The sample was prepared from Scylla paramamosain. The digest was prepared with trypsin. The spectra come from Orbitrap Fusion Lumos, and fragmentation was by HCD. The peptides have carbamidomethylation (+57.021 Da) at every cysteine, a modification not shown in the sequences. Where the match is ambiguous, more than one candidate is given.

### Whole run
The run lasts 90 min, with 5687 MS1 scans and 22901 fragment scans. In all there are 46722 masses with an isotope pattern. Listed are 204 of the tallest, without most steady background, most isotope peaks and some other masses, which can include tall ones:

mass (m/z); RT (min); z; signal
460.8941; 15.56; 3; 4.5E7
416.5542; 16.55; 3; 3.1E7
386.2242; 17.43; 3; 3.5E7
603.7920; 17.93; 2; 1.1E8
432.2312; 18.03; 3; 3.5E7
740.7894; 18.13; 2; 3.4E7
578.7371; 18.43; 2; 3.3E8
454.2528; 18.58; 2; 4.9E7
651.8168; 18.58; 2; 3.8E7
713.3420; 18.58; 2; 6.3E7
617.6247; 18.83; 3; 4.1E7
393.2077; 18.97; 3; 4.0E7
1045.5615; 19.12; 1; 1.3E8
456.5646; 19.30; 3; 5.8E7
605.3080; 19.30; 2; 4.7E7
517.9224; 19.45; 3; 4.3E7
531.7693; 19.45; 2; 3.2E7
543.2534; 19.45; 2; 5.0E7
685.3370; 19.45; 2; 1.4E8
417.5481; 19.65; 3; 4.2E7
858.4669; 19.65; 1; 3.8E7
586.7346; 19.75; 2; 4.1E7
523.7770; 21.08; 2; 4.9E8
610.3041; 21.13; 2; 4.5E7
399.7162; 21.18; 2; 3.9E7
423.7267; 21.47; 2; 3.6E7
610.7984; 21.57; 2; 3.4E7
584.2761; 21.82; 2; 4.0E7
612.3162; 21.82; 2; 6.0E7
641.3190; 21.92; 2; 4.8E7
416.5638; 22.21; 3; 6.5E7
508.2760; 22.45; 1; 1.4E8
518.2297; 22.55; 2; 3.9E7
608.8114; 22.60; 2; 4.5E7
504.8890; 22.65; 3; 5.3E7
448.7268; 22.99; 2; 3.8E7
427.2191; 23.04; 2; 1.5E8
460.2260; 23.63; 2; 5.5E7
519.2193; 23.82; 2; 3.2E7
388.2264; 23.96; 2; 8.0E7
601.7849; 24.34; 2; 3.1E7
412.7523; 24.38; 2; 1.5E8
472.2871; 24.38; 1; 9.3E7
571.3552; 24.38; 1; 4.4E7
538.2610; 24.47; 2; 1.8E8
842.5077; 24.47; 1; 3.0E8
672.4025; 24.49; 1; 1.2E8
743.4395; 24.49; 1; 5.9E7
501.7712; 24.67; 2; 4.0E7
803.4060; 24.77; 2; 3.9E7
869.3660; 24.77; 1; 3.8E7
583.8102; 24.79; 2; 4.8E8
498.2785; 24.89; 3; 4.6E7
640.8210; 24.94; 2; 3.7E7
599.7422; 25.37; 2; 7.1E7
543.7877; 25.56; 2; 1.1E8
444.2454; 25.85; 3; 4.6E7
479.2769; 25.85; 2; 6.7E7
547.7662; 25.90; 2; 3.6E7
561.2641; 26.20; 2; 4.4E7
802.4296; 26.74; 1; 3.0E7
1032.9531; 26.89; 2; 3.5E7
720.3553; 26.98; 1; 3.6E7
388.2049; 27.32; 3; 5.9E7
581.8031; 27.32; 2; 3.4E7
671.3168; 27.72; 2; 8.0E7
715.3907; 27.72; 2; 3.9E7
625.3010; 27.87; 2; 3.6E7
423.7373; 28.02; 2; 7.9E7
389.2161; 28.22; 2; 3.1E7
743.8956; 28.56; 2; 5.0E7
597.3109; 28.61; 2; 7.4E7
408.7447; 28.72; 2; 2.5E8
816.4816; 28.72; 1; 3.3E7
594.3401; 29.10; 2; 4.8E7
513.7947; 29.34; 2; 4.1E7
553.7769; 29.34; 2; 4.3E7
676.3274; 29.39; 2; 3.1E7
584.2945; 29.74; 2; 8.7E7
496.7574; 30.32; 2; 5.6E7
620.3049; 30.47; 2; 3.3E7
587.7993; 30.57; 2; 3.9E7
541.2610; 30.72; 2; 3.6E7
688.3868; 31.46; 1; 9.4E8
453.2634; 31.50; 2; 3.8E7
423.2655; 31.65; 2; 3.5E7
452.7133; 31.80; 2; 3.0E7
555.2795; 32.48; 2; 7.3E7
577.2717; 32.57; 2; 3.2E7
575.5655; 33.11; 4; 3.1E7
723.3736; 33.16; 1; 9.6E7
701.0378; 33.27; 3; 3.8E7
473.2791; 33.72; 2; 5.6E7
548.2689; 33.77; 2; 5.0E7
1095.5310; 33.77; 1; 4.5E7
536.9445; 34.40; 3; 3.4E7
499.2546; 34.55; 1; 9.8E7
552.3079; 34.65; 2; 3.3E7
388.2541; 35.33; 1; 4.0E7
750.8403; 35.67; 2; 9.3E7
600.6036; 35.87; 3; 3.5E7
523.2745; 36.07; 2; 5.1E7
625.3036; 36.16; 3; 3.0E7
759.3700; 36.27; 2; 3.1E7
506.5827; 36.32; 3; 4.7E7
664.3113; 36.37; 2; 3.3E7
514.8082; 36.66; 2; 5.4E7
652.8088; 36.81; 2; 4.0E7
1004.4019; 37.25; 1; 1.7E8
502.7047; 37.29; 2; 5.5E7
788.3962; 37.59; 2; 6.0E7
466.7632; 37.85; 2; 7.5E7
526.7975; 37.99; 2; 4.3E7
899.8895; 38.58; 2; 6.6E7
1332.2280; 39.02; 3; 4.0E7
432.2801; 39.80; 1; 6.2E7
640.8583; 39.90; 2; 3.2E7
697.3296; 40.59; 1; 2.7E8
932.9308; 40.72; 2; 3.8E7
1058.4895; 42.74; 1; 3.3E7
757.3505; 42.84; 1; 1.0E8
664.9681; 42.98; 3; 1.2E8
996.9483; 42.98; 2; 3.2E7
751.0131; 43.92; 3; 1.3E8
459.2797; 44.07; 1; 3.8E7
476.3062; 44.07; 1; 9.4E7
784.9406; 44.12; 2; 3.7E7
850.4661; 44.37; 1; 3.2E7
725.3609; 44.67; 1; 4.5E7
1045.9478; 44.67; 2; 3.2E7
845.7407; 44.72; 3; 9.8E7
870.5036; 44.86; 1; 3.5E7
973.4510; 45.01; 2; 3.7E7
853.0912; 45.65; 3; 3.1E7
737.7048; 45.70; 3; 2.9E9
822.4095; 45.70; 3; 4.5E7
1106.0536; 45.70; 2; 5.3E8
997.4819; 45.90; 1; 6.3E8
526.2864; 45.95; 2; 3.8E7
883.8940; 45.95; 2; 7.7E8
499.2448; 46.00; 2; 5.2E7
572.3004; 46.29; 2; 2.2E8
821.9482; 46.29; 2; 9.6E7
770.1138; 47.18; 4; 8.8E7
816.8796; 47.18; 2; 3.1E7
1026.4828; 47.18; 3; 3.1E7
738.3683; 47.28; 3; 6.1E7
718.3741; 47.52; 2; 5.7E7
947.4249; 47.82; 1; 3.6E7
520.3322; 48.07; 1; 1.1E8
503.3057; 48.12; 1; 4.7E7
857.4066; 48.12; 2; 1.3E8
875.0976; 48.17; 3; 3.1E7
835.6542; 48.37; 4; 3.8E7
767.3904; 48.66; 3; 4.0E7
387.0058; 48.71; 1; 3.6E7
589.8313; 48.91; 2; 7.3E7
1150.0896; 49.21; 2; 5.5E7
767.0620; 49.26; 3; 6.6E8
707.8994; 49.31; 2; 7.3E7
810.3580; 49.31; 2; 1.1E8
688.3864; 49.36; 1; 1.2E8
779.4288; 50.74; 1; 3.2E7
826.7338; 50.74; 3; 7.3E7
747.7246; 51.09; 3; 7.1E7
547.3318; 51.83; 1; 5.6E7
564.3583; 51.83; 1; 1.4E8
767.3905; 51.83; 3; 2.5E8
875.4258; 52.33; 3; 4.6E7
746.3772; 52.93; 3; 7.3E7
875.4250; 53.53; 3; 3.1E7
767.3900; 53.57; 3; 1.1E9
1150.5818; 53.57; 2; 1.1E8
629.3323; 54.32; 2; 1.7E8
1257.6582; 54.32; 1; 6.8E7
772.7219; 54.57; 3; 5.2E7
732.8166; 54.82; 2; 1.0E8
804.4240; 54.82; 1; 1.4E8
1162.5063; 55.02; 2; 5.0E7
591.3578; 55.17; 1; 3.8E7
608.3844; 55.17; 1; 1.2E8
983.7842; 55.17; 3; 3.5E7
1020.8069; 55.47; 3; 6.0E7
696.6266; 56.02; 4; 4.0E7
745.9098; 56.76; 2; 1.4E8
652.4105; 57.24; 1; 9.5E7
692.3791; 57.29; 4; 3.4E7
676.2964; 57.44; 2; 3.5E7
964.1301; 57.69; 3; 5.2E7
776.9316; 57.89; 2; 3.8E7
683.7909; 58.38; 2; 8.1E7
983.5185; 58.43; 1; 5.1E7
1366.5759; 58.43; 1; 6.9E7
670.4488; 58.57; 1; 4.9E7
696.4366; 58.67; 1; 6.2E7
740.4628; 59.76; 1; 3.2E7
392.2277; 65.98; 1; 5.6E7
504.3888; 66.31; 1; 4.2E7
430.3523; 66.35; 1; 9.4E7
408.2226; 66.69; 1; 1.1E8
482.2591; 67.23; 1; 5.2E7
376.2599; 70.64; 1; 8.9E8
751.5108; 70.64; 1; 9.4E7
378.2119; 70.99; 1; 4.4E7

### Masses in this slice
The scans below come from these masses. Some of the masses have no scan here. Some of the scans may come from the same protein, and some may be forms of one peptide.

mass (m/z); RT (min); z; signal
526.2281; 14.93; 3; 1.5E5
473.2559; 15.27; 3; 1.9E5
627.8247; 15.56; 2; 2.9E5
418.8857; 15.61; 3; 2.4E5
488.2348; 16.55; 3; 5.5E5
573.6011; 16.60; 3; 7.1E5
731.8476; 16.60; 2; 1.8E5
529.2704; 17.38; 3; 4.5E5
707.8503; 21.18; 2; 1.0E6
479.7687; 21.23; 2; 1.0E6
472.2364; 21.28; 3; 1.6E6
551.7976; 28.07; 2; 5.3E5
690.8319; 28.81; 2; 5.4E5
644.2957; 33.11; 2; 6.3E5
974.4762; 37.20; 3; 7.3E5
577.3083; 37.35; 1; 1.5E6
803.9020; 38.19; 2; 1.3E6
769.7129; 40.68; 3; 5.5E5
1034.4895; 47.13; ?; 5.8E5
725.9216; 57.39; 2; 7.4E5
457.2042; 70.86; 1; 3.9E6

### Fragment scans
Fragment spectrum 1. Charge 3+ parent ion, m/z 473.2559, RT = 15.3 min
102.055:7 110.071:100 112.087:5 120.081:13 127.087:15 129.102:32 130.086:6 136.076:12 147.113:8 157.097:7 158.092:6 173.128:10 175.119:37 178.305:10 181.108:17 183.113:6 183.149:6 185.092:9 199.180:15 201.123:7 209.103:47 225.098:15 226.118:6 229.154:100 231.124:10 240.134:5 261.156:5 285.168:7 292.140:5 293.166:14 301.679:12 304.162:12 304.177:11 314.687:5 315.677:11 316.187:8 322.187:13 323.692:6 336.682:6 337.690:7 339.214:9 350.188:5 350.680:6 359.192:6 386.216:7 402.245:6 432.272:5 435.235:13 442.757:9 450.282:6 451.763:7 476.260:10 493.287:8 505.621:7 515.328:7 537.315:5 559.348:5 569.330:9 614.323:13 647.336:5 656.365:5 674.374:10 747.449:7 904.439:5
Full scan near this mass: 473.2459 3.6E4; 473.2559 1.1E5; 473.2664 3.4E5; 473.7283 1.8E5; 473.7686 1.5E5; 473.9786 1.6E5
Fragment matches:
y1+ 147.113
y2+ 261.156
y5+ 647.336
y7+ 904.439
y1-H2O+ 129.102
y1-NH3+ 130.086
a2+ 199.180
immonium E 102.055
Possible peptides:
1) IISSIEQKEENK | 70%

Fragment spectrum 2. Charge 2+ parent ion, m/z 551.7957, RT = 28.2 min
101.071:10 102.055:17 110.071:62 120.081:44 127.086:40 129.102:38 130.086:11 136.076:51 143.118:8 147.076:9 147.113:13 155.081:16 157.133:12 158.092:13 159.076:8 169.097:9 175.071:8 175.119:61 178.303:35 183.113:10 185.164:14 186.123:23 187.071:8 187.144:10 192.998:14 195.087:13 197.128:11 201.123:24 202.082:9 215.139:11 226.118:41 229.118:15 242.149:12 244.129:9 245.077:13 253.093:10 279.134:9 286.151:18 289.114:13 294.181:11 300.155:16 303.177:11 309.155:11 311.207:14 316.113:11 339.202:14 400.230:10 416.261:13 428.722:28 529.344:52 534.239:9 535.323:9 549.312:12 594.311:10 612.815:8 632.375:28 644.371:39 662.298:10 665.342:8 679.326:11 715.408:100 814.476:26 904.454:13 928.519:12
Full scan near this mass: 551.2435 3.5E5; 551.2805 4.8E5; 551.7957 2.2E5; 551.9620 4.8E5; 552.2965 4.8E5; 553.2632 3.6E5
Fragment matches:
y1+ 175.119
y2+ 303.177
y3+ 416.261
y4+ 529.344
y5+ 644.371
y6+ 715.408
y7+ 814.476
y8+ 928.519
b2+ 175.071
b3+ 289.114
y1-NH3+ 158.092
y2-NH3+ 286.151
a2+ 147.076
int. ADI 300.155
immonium Q 101.071
Possible peptides:
1) SSNVADIIQR | 99%

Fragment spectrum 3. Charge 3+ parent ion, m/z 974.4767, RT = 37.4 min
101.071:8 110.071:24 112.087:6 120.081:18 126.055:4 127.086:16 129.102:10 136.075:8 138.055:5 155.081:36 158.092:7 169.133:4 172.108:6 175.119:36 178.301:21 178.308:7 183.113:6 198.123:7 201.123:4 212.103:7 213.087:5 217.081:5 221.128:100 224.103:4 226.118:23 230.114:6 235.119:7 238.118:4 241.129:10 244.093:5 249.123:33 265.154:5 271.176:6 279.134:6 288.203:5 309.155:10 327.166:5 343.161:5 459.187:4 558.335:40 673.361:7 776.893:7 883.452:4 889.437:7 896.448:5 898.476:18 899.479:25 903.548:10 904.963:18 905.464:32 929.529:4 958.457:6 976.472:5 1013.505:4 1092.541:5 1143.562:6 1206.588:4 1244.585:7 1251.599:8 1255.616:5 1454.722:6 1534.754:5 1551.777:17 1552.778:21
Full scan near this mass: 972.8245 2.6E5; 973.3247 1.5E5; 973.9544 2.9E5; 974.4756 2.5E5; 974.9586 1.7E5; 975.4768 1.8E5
Fragment matches:
y1+ 175.119
y2+ 288.203
y5+ 558.335
y6+ 673.361
y8+ 889.437
y9+ 976.472
b2+ 249.123
y1-NH3+ 158.092
y2-NH3+ 271.176
y9-H2O+ 958.457
y12-CH4SO+ 1244.585
y14-CH4SO+ 1454.722
y15-CH4SO+ 1551.777
a2+ 221.128
int. GAT-H2O 212.103
int. PGA 226.118
int. GAT 230.114
int. PGAT 327.166
immonium Q 101.071
immonium R-NH3 112.087
immonium F 120.081
y15-CH4SO+ iso1 1552.778
Possible peptides:
1) TFVPGATGTTDTRPPLGQM[+15.9949]SSEDQAAIR as its M+1 isotope | 90%

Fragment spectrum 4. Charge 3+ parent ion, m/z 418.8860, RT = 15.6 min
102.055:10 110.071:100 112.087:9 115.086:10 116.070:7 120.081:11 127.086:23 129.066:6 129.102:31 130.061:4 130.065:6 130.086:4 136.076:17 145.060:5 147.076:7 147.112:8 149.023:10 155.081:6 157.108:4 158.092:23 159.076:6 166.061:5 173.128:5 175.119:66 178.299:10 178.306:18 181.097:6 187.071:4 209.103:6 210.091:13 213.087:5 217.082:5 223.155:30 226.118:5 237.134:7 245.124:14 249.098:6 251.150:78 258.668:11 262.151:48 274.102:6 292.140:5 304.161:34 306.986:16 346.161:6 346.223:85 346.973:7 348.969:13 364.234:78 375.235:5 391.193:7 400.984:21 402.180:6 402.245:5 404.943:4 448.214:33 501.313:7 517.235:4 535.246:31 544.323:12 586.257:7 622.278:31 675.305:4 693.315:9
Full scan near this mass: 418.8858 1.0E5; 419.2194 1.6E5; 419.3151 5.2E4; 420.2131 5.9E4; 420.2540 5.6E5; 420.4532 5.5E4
Fragment matches:
y1+ 175.119
y2+ 262.151
y3+ 391.193
y4+ 448.214
y5+ 535.246
y6+ 622.278
y7+ 693.315
b2+ 251.150
b3+ 364.234
y1-H2O+ 157.108
y1-NH3+ 158.092
y2-NH3+ 245.124
y5-H2O+ 517.235
y7-H2O+ 675.305
b3-H2O+ 346.223
b5-H2O+ 544.323
a2+ 223.155
int. SG 145.060
int. AS 159.076
int. GE 187.071
int. ES 217.082
int. SGE 274.102
immonium E 102.055
immonium H 110.071
immonium R-NH3 112.087
Possible peptides:
1) HLIPTASSGESR | 99%

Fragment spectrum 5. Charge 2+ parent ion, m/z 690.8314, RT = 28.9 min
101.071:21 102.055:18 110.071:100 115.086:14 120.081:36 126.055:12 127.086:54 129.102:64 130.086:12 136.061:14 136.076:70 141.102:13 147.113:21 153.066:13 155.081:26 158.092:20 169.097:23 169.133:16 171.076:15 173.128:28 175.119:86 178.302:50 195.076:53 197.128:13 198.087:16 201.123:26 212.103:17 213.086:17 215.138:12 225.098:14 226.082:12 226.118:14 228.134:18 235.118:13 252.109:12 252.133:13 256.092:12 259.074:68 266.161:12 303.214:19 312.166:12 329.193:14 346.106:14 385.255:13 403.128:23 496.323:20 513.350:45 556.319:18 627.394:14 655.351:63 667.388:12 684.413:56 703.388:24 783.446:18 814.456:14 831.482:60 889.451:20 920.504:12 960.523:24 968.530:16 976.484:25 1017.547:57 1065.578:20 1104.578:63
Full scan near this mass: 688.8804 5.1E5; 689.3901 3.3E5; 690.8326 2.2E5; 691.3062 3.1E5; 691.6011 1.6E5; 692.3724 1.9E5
Fragment matches:
y1+ 147.113
y2+ 303.214
y4+ 513.350
y5+ 627.394
y6+ 684.413
y7+ 831.482
y8+ 960.523
y9+ 1017.547
y10+ 1104.578
y1-H2O+ 129.102
y1-NH3+ 130.086
y4-NH3+ 496.323
y6-NH3+ 667.388
y7-NH3+ 814.456
b2-CH4SO+ 213.086
b2-H2O+ 259.074
b3-H2O+ 346.106
b4-H2O+ 403.128
a1+ 102.055
immonium F 120.081
Possible peptides:
1) [+42.0106]-SM[+15.9949]SGEFGNPLRK | 99%

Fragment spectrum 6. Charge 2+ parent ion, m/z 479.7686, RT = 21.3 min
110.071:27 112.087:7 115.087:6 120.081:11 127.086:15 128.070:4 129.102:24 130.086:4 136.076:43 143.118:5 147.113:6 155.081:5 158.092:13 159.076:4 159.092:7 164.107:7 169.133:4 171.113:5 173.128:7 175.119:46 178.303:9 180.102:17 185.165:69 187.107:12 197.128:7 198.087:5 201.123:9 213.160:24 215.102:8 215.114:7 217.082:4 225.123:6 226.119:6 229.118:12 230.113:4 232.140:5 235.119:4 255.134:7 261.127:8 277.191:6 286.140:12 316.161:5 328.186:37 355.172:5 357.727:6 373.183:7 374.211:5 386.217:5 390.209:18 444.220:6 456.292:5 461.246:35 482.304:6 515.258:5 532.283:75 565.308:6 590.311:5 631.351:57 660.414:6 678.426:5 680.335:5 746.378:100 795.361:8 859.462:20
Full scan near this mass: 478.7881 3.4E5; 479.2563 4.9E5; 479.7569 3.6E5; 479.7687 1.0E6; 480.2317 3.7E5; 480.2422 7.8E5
Fragment matches:
y1+ 175.119
y2+ 232.140
y4+ 390.209
y5+ 461.246
y6+ 532.283
y7+ 631.351
y8+ 746.378
y9+ 859.462
b2+ 213.160
b3+ 328.186
y1-NH3+ 158.092
y2-NH3+ 215.114
y3-NH3+ 316.161
y4-NH3+ 373.183
y5-NH3+ 444.220
y6-NH3+ 515.258
a2+ 185.165
int. VA-CO 143.118
int. GT 159.076
int. VA 171.113
int. DV-CO 187.107
int. LD-CO 201.123
int. DV 215.102
int. LD 229.118
int. AGT 230.113
int. DVA 286.140
immonium R-NH3 112.087
Possible peptides:
1) VLDVAAGTGR | 99%

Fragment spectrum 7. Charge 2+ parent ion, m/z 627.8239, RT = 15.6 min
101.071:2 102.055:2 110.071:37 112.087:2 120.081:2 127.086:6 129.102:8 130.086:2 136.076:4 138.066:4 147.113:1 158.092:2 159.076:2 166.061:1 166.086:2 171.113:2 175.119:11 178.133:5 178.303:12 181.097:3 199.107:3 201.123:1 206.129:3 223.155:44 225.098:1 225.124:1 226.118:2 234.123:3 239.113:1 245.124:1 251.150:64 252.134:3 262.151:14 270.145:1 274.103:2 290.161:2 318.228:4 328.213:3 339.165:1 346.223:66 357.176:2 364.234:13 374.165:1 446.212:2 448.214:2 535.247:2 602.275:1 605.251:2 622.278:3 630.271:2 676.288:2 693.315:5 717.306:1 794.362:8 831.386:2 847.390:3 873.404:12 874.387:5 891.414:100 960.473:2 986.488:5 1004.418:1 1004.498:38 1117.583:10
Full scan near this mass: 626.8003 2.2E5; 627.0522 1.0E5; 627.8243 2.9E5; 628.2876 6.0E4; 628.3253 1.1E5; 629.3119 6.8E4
Same neutral mass as scan 4, in a different charge state and at about the same time. Shared peaks include scan 4's b2+, b3+, y1+, y2+, y4+, y5+, y6+ and y7+.
Fragment matches:
y1+ 175.119
y2+ 262.151
y4+ 448.214
y5+ 535.247
y6+ 622.278
y7+ 693.315
y8+ 794.362
y9+ 891.414
y9++ 446.212
y10+ 1004.498
y11+ 1117.583
b2+ 251.150
b3+ 364.234
y1-NH3+ 158.092
y2-NH3+ 245.124
y3-NH3+ 374.165
y6-NH3+ 605.251
y7-NH3+ 676.288
y9-H2O+ 873.404
y9-NH3+ 874.387
y10-H2O+ 986.488
b3-H2O+ 346.223
a2+ 223.155
int. AS 159.076
int. PT-CO 171.113
int. PT-H2O 181.097
int. PT 199.107
int. PTA-H2O 252.134
int. PTA 270.145
int. SGE 274.103
int. PTAS 357.176
immonium E 102.055
immonium H 110.071
immonium R-NH3 112.087
Possible peptides:
1) HLIPTASSGESR | 99%

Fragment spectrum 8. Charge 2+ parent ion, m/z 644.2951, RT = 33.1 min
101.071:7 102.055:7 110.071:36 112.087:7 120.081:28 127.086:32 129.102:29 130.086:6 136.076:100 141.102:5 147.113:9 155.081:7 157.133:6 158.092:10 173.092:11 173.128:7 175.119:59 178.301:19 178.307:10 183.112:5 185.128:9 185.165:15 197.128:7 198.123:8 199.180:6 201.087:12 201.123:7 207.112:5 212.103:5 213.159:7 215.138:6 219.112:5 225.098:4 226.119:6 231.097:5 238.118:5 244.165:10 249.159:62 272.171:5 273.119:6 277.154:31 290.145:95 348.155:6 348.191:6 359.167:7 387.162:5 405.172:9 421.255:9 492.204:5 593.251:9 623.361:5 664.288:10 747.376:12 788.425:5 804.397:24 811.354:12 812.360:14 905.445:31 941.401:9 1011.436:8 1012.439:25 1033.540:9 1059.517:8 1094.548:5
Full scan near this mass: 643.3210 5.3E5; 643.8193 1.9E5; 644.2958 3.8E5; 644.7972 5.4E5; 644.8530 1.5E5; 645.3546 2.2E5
Fragment matches:
y1+ 175.119
y2+ 290.145
y3+ 405.172
y4+ 492.204
y5+ 593.251
y6+ 664.288
y7+ 811.354
y9+ 1011.436
b2+ 277.154
b3+ 348.191
y1-NH3+ 158.092
y2-NH3+ 273.119
y3-H2O+ 387.162
a2+ 249.159
int. AT-H2O 155.081
int. LA-CO 157.133
int. AT 173.092
int. LA 185.128
int. AE 201.087
int. FA 219.112
int. AEF 348.155
immonium E 102.055
immonium R-NH3 112.087
immonium F 120.081
immonium Y 136.076
Possible peptides:
1) YLAEFATSN[+0.9840]DR | 99%

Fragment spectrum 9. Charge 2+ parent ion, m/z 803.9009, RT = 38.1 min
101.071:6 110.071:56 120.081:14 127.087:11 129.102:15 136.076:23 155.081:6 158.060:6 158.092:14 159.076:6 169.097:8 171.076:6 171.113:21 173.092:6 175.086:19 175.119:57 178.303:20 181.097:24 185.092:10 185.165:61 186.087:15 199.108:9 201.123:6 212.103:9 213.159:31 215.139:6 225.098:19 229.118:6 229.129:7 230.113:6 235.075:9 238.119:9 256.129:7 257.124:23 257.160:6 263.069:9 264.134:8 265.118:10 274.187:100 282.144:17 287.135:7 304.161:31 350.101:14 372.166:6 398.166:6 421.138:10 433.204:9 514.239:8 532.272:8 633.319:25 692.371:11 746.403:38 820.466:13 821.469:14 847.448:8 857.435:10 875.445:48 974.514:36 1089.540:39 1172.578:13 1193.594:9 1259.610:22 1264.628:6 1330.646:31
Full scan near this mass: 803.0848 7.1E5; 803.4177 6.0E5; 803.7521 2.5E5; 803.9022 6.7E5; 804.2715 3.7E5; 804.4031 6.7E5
Fragment matches:
y1+ 175.119
y2+ 304.161
y3+ 433.204
y4+ 532.272
y5+ 633.319
y6+ 746.403
y7+ 875.445
y8+ 974.514
y9+ 1089.540
b2+ 213.159
y1-NH3+ 158.092
y2-NH3+ 287.135
y7-H2O+ 857.435
y10-CH4SO+ 1172.578
y11-CH4SO+ 1259.610
y12-CH4SO+ 1330.646
a2+ 185.165
int. SM[+15.9949]D 350.101
int. ASM[+15.9949]D 421.138
Possible peptides:
1) LVASM[+15.9949]DVELTVEER | 99%

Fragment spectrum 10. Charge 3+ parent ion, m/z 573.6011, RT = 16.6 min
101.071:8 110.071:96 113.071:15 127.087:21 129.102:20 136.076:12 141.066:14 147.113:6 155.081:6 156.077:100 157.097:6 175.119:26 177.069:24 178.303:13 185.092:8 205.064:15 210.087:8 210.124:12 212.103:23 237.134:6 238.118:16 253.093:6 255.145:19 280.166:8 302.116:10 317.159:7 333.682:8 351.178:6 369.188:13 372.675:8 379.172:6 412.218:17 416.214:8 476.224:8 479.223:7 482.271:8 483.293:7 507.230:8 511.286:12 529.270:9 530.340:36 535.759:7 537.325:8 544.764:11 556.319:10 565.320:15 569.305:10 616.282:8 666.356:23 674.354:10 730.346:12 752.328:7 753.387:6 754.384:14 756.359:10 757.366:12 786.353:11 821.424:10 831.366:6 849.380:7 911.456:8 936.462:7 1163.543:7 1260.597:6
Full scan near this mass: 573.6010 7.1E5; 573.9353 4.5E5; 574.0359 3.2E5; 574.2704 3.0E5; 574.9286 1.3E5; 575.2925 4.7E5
Fragment matches:
y1+ 156.077
y2+ 255.145
y3+ 369.188
y4+ 482.271
y5+ 569.305
y6+ 666.356
y6++ 333.682
y7+ 753.387
y9+ 911.456
b2+ 205.064
b3+ 302.116
y2-H2O+ 237.134
y3-H2O+ 351.178
b2-CH4SO+ 141.066
b3-CH4SO+ 238.118
b6-CH4SO+ 479.223
b7-CH4SO+ 616.282
a2+ 177.069
int. PSGH 379.172
int. PSLN 412.218
int. PPSGH 476.224
int. PSGHQ 507.230
int. PSLNV 511.286
immonium Q 101.071
immonium H 110.071
Possible peptides:
1) M[+15.9949]GPPSGHQGTSPSLNVH | 99%

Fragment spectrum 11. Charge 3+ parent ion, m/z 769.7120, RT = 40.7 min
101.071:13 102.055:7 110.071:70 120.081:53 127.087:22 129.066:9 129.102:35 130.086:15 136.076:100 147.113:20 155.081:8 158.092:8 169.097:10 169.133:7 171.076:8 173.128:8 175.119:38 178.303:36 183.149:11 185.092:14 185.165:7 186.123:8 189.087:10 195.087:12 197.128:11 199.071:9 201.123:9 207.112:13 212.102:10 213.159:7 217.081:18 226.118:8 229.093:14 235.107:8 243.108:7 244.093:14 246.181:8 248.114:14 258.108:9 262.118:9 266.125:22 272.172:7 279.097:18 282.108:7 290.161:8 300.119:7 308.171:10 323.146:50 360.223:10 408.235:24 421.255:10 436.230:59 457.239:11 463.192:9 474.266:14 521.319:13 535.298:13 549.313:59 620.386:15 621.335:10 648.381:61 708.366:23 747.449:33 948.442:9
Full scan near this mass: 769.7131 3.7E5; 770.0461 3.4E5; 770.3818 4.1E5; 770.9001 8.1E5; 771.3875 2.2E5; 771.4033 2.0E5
Fragment matches:
y1+ 147.113
y2+ 246.181
y3+ 360.223
y4+ 474.266
y5+ 621.335
y6+ 708.366
b2+ 129.066
b3+ 266.125
b4+ 323.146
b5+ 436.230
b6+ 549.313
b7+ 648.381
b8+ 747.449
y1-H2O+ 129.102
y1-NH3+ 130.086
y4-NH3+ 457.239
y8-NH3+ 948.442
b3-H2O+ 248.114
a2+ 101.071
a5+ 408.235
a6+ 521.319
a7+ 620.386
int. IV-CO 185.165
int. DT-CO 189.087
int. HG 195.087
int. DT-H2O 199.071
int. SF-CO 207.112
int. IV 213.159
int. DT 217.081
int. NN 229.093
int. SF 235.107
int. DQ 244.093
int. QE 258.108
int. FN 262.118
int. YD 279.097
int. HGI 308.171
int. HGII 421.255
int. SFNN 463.192
immonium E 102.055
immonium H 110.071
immonium F 120.081
immonium Y 136.076
Possible peptides:
1) GAHGIIVVYDTTDQESFNNVK | 99%

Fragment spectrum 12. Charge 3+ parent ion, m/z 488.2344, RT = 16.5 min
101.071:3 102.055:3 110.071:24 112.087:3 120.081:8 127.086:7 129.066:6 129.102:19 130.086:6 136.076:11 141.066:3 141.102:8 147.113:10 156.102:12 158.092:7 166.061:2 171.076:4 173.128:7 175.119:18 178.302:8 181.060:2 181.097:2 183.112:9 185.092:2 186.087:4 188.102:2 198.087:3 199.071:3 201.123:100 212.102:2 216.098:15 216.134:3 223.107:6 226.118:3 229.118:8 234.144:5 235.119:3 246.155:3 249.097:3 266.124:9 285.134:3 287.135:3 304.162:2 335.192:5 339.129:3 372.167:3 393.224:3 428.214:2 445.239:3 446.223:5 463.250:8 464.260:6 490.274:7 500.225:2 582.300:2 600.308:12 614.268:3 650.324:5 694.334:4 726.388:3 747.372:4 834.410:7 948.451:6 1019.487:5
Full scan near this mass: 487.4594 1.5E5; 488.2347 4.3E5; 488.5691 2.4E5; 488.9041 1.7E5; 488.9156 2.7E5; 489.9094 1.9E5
Fragment matches:
y1+ 147.113
y2+ 234.144
y3+ 335.192
y4+ 463.250
y5+ 600.308
y6+ 747.372
y7+ 834.410
y8+ 948.451
y9+ 1019.487
b2+ 229.118
y1-H2O+ 129.102
y1-NH3+ 130.086
y2-H2O+ 216.134
y4-H2O+ 445.239
y4-NH3+ 446.223
y5-H2O+ 582.300
a2+ 201.123
int. NA-CO 158.092
int. NA 186.087
int. TN-CO 188.102
int. TN-H2O 198.087
int. TN 216.098
int. HQ 266.124
int. FH 285.134
int. TNA 287.135
int. SFH 372.167
int. SFHQ 500.225
immonium Q 101.071
immonium H 110.071
immonium F 120.081
Possible peptides:
1) DITNANSFHQTSK | 99%

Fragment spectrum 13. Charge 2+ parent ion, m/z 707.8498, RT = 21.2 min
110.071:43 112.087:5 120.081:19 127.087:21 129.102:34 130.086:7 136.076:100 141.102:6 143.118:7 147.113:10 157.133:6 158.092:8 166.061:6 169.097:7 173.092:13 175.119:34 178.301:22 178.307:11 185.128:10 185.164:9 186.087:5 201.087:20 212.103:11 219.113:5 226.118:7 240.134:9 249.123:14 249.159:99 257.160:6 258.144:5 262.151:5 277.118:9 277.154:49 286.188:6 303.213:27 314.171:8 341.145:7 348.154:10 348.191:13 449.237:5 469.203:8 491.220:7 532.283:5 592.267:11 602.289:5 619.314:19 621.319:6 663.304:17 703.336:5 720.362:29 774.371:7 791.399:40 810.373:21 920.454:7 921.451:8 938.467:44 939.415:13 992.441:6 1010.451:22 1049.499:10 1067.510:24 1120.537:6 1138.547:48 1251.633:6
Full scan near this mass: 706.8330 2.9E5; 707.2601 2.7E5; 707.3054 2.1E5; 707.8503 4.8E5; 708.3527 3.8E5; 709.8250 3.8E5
Relative to scan 8, this peptide measures about 127.11 Da heavier. Recurring here: that scan's b2+ and b3+. Shifted by that mass: scan 8's y3+ to 532.283 (y4+ here), y4+ to 619.314 (y5+ here), y5+ to 720.362 (y6+ here), y6+ to 791.399 (y7+ here), y7+ to 938.467 (y8+ here).
Fragment matches:
y1+ 147.113
y2+ 303.213
y4+ 532.283
y5+ 619.314
y6+ 720.362
y7+ 791.399
y8+ 938.467
y9+ 1067.510
y10+ 1138.547
y11+ 1251.633
b2+ 277.154
b3+ 348.191
y1-H2O+ 129.102
y1-NH3+ 130.086
y2-NH3+ 286.188
y5-NH3+ 602.289
y6-NH3+ 703.336
y7-NH3+ 774.371
y8-H2O+ 920.454
y9-H2O+ 1049.499
y10-H2O+ 1120.537
a2+ 249.159
int. LA-CO 157.133
int. AT 173.092
int. LA 185.128
int. AE 201.087
int. FA 219.113
int. EF-CO 249.123
int. EF 277.118
int. LAE 314.171
int. AEF 348.154
immonium R-NH3 112.087
immonium F 120.081
immonium Y 136.076
y8-H2O+ iso1 921.451
Possible peptides:
1) YLAEFATSNDRK | 99%

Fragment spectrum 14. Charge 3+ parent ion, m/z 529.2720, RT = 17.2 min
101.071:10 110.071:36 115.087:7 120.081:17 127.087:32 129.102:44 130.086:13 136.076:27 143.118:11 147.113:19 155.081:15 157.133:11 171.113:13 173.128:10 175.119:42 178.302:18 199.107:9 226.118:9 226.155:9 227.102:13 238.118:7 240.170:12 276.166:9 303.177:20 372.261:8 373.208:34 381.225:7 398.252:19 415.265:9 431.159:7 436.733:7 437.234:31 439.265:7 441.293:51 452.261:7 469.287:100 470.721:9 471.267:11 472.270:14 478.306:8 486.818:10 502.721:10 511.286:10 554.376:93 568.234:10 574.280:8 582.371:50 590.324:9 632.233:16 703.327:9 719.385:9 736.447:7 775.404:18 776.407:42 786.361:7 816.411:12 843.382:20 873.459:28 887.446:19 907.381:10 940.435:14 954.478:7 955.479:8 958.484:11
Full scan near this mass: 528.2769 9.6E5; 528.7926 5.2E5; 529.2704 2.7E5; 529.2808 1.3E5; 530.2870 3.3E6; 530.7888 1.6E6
Fragment matches:
y1+ 147.113
y3+ 373.208
y5+ 574.280
y6+ 703.327
y8+ 907.381
y9++ 502.721
b4+ 398.252
b5+ 469.287
b6+ 582.371
b8+ 736.447
y1-H2O+ 129.102
y1-NH3+ 130.086
y7-CH4SO+ 786.361
y8-CH4SO+ 843.382
y9-CH4SO+ 940.435
y9-CH4SO++ 470.721
b2-NH3++ 120.081
b4-NH3+ 381.225
b5-NH3+ 452.261
a5+ 441.293
a6+ 554.376
int. PGM[+15.9949]E 431.159
int. PGM[+15.9949]ESN 632.233
Possible peptides:
1) RVAAALPGM[+15.9949]ESNPEK | 99%

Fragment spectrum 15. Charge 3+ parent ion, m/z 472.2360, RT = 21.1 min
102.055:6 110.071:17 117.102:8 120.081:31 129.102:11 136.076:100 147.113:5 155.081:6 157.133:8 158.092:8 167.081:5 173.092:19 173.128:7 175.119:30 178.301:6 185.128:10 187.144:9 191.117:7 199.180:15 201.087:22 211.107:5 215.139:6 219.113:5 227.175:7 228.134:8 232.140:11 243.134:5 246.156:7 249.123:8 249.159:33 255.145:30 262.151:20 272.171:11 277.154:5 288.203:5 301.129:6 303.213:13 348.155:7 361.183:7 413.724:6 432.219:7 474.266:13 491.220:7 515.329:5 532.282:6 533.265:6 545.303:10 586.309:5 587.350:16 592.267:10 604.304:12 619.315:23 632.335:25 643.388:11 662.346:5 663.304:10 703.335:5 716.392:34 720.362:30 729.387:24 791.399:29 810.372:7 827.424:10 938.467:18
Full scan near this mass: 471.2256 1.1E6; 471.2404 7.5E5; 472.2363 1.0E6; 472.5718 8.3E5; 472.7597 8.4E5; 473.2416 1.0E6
Same neutral mass as scan 13, in a different charge state and at about the same time. Recurring here: scan 13's b2+, y1+, y2+, y4+, y5+, y6+, y7+ and y8+.
Fragment matches:
y1+ 147.113
y2+ 303.213
y4+ 532.282
y5+ 619.315
y6+ 720.362
y7+ 791.399
y8+ 938.467
b2+ 277.154
y1-H2O+ 129.102
y6-NH3+ 703.335
a2+ 249.159
int. AEF 348.155
immonium E 102.055
immonium F 120.081
immonium Y 136.076
Possible peptides:
1) YLAEFATSNDRK | 99%

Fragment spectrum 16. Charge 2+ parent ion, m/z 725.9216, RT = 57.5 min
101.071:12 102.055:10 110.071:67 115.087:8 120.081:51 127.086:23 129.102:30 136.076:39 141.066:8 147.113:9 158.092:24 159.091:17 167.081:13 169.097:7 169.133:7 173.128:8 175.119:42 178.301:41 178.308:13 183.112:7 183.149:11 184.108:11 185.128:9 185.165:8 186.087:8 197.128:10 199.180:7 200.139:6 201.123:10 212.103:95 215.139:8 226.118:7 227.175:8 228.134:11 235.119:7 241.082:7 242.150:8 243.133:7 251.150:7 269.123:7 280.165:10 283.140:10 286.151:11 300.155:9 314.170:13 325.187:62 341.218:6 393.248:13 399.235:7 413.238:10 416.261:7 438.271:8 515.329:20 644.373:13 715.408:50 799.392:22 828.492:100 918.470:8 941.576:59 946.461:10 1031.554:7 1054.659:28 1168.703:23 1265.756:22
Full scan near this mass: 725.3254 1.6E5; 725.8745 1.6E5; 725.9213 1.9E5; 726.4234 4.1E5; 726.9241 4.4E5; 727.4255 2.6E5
Fragment matches:
y1+ 175.119
y3+ 416.261
y4+ 515.329
y5+ 644.373
y6+ 715.408
y7+ 828.492
y8+ 941.576
y9+ 1054.659
y10+ 1168.703
y11+ 1265.756
b2+ 186.087
b3+ 283.140
y2-NH3+ 286.151
y3-NH3+ 399.235
a2+ 158.092
int. AEV 300.155
int. LAE 314.170
int. PNL 325.187
int. NLI 341.218
int. LAEV 413.238
int. PNLI 438.271
immonium Q 101.071
immonium E 102.055
Possible peptides:
1) NAPNLILAEVLQR | 99%

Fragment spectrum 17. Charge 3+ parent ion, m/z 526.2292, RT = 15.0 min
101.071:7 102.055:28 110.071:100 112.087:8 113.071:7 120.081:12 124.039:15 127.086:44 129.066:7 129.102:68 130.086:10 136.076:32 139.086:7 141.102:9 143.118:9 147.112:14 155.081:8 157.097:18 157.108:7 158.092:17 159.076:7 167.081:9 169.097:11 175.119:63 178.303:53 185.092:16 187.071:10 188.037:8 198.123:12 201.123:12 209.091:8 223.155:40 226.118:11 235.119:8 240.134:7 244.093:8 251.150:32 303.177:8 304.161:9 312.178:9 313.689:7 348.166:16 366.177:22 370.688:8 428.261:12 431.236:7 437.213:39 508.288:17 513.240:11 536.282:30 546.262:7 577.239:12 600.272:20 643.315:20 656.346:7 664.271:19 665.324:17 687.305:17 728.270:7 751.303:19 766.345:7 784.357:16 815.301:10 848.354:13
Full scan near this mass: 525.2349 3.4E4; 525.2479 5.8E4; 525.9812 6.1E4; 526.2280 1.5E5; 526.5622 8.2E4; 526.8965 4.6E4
Fragment matches:
y1+ 175.119
y6+ 728.270
y7+ 815.301
b2+ 251.150
b3+ 366.177
b4+ 437.213
b5+ 536.282
b6+ 665.324
y1-H2O+ 157.108
y1-NH3+ 158.092
y5-CH4SO+ 577.239
y6-CH4SO+ 664.271
y7-CH4SO+ 751.303
y8-CH4SO+ 848.354
b3-H2O+ 348.166
a2+ 223.155
a5+ 508.288
immonium E 102.055
immonium H 110.071
immonium R-NH3 112.087
Possible peptides:
1) HIDAVEPSSGM[+15.9949]M[+15.9949]DR | 99%

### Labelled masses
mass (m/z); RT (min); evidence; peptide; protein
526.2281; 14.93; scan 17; HIDAVEPSSGM[+15.9949]M[+15.9949]DR; Methyltransferase domain-containing protein (A0AAW0SX86)
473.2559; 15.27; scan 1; IISSIEQKEENK (uncertain); 14-3-3 protein epsilon (A0AAW0SNI1), if the peptide is right
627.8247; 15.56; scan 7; HLIPTASSGESR; 14-3-3 protein epsilon (A0AAW0SNI1)
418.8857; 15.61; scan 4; HLIPTASSGESR; 14-3-3 protein epsilon (A0AAW0SNI1)
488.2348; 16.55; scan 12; DITNANSFHQTSK; Rab6 (A0AAW0UXT0)
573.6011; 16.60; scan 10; M[+15.9949]GPPSGHQGTSPSLNVH; Ras-related protein Rab-1A (A0AAW0TTV4)
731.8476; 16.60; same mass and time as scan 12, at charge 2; DITNANSFHQTSK; Rab6 (A0AAW0UXT0)
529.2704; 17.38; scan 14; RVAAALPGM[+15.9949]ESNPEK; Rab6 (A0AAW0UXT0)
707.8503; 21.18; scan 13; YLAEFATSNDRK; 14-3-3 protein epsilon (A0AAW0SNI1)
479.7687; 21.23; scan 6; VLDVAAGTGR; Methyltransferase domain-containing protein (A0AAW0SX86)
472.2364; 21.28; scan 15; YLAEFATSNDRK; 14-3-3 protein epsilon (A0AAW0SNI1)
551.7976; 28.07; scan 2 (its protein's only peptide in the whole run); SSNVADIIQR; Copper homeostasis protein cutC homolog (A0AAW0UJP0) (rests on one peptide)
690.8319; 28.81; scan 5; [+42.0106]-SM[+15.9949]SGEFGNPLRK; Rab6 (A0AAW0UXT0)
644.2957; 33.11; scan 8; YLAEFATSN[+0.9840]DR; 14-3-3 protein epsilon (A0AAW0SNI1)
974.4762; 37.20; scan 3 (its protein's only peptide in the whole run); TFVPGATGTTDTRPPLGQM[+15.9949]SSEDQAAIR as its M+1 isotope; Probable U2 small nuclear ribonucleoprotein A' (A0AAW0TSY5) (rests on one peptide)
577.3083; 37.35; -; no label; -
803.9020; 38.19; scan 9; LVASM[+15.9949]DVELTVEER; 14-3-3 protein epsilon (A0AAW0SNI1)
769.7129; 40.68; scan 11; GAHGIIVVYDTTDQESFNNVK; Ras-related protein Rab-1A (A0AAW0TTV4)
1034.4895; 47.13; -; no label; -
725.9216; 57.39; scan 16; NAPNLILAEVLQR; Methyltransferase domain-containing protein (A0AAW0SX86)
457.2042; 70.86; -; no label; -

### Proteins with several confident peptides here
- Scans 4, 7, 8, 9, 13 and 15: 4 peptides of 14-3-3 protein epsilon (O3P69_009845, A0AAW0SNI1). These scans cover residues 116-129, 194-205 and 218-229 of its 346 residues. Scan 1 may belong here too.
- Scans 5, 12 and 14: 3 peptides of Rab6 (O3P69_007569, A0AAW0UXT0). These scans cover residues 2-13, 94-106 and 169-183 of its 212 residues.
- Scans 6, 16 and 17: 3 peptides of Methyltransferase domain-containing protein (O3P69_019780, A0AAW0SX86). These scans cover residues 370-382, 393-402 and 414-427 of its 543 residues.
- Scans 10 and 11: 2 peptides of Ras-related protein Rab-1A (O3P69_010286, A0AAW0TTV4). These scans cover residues 83-103 and 176-192 of its 206 residues.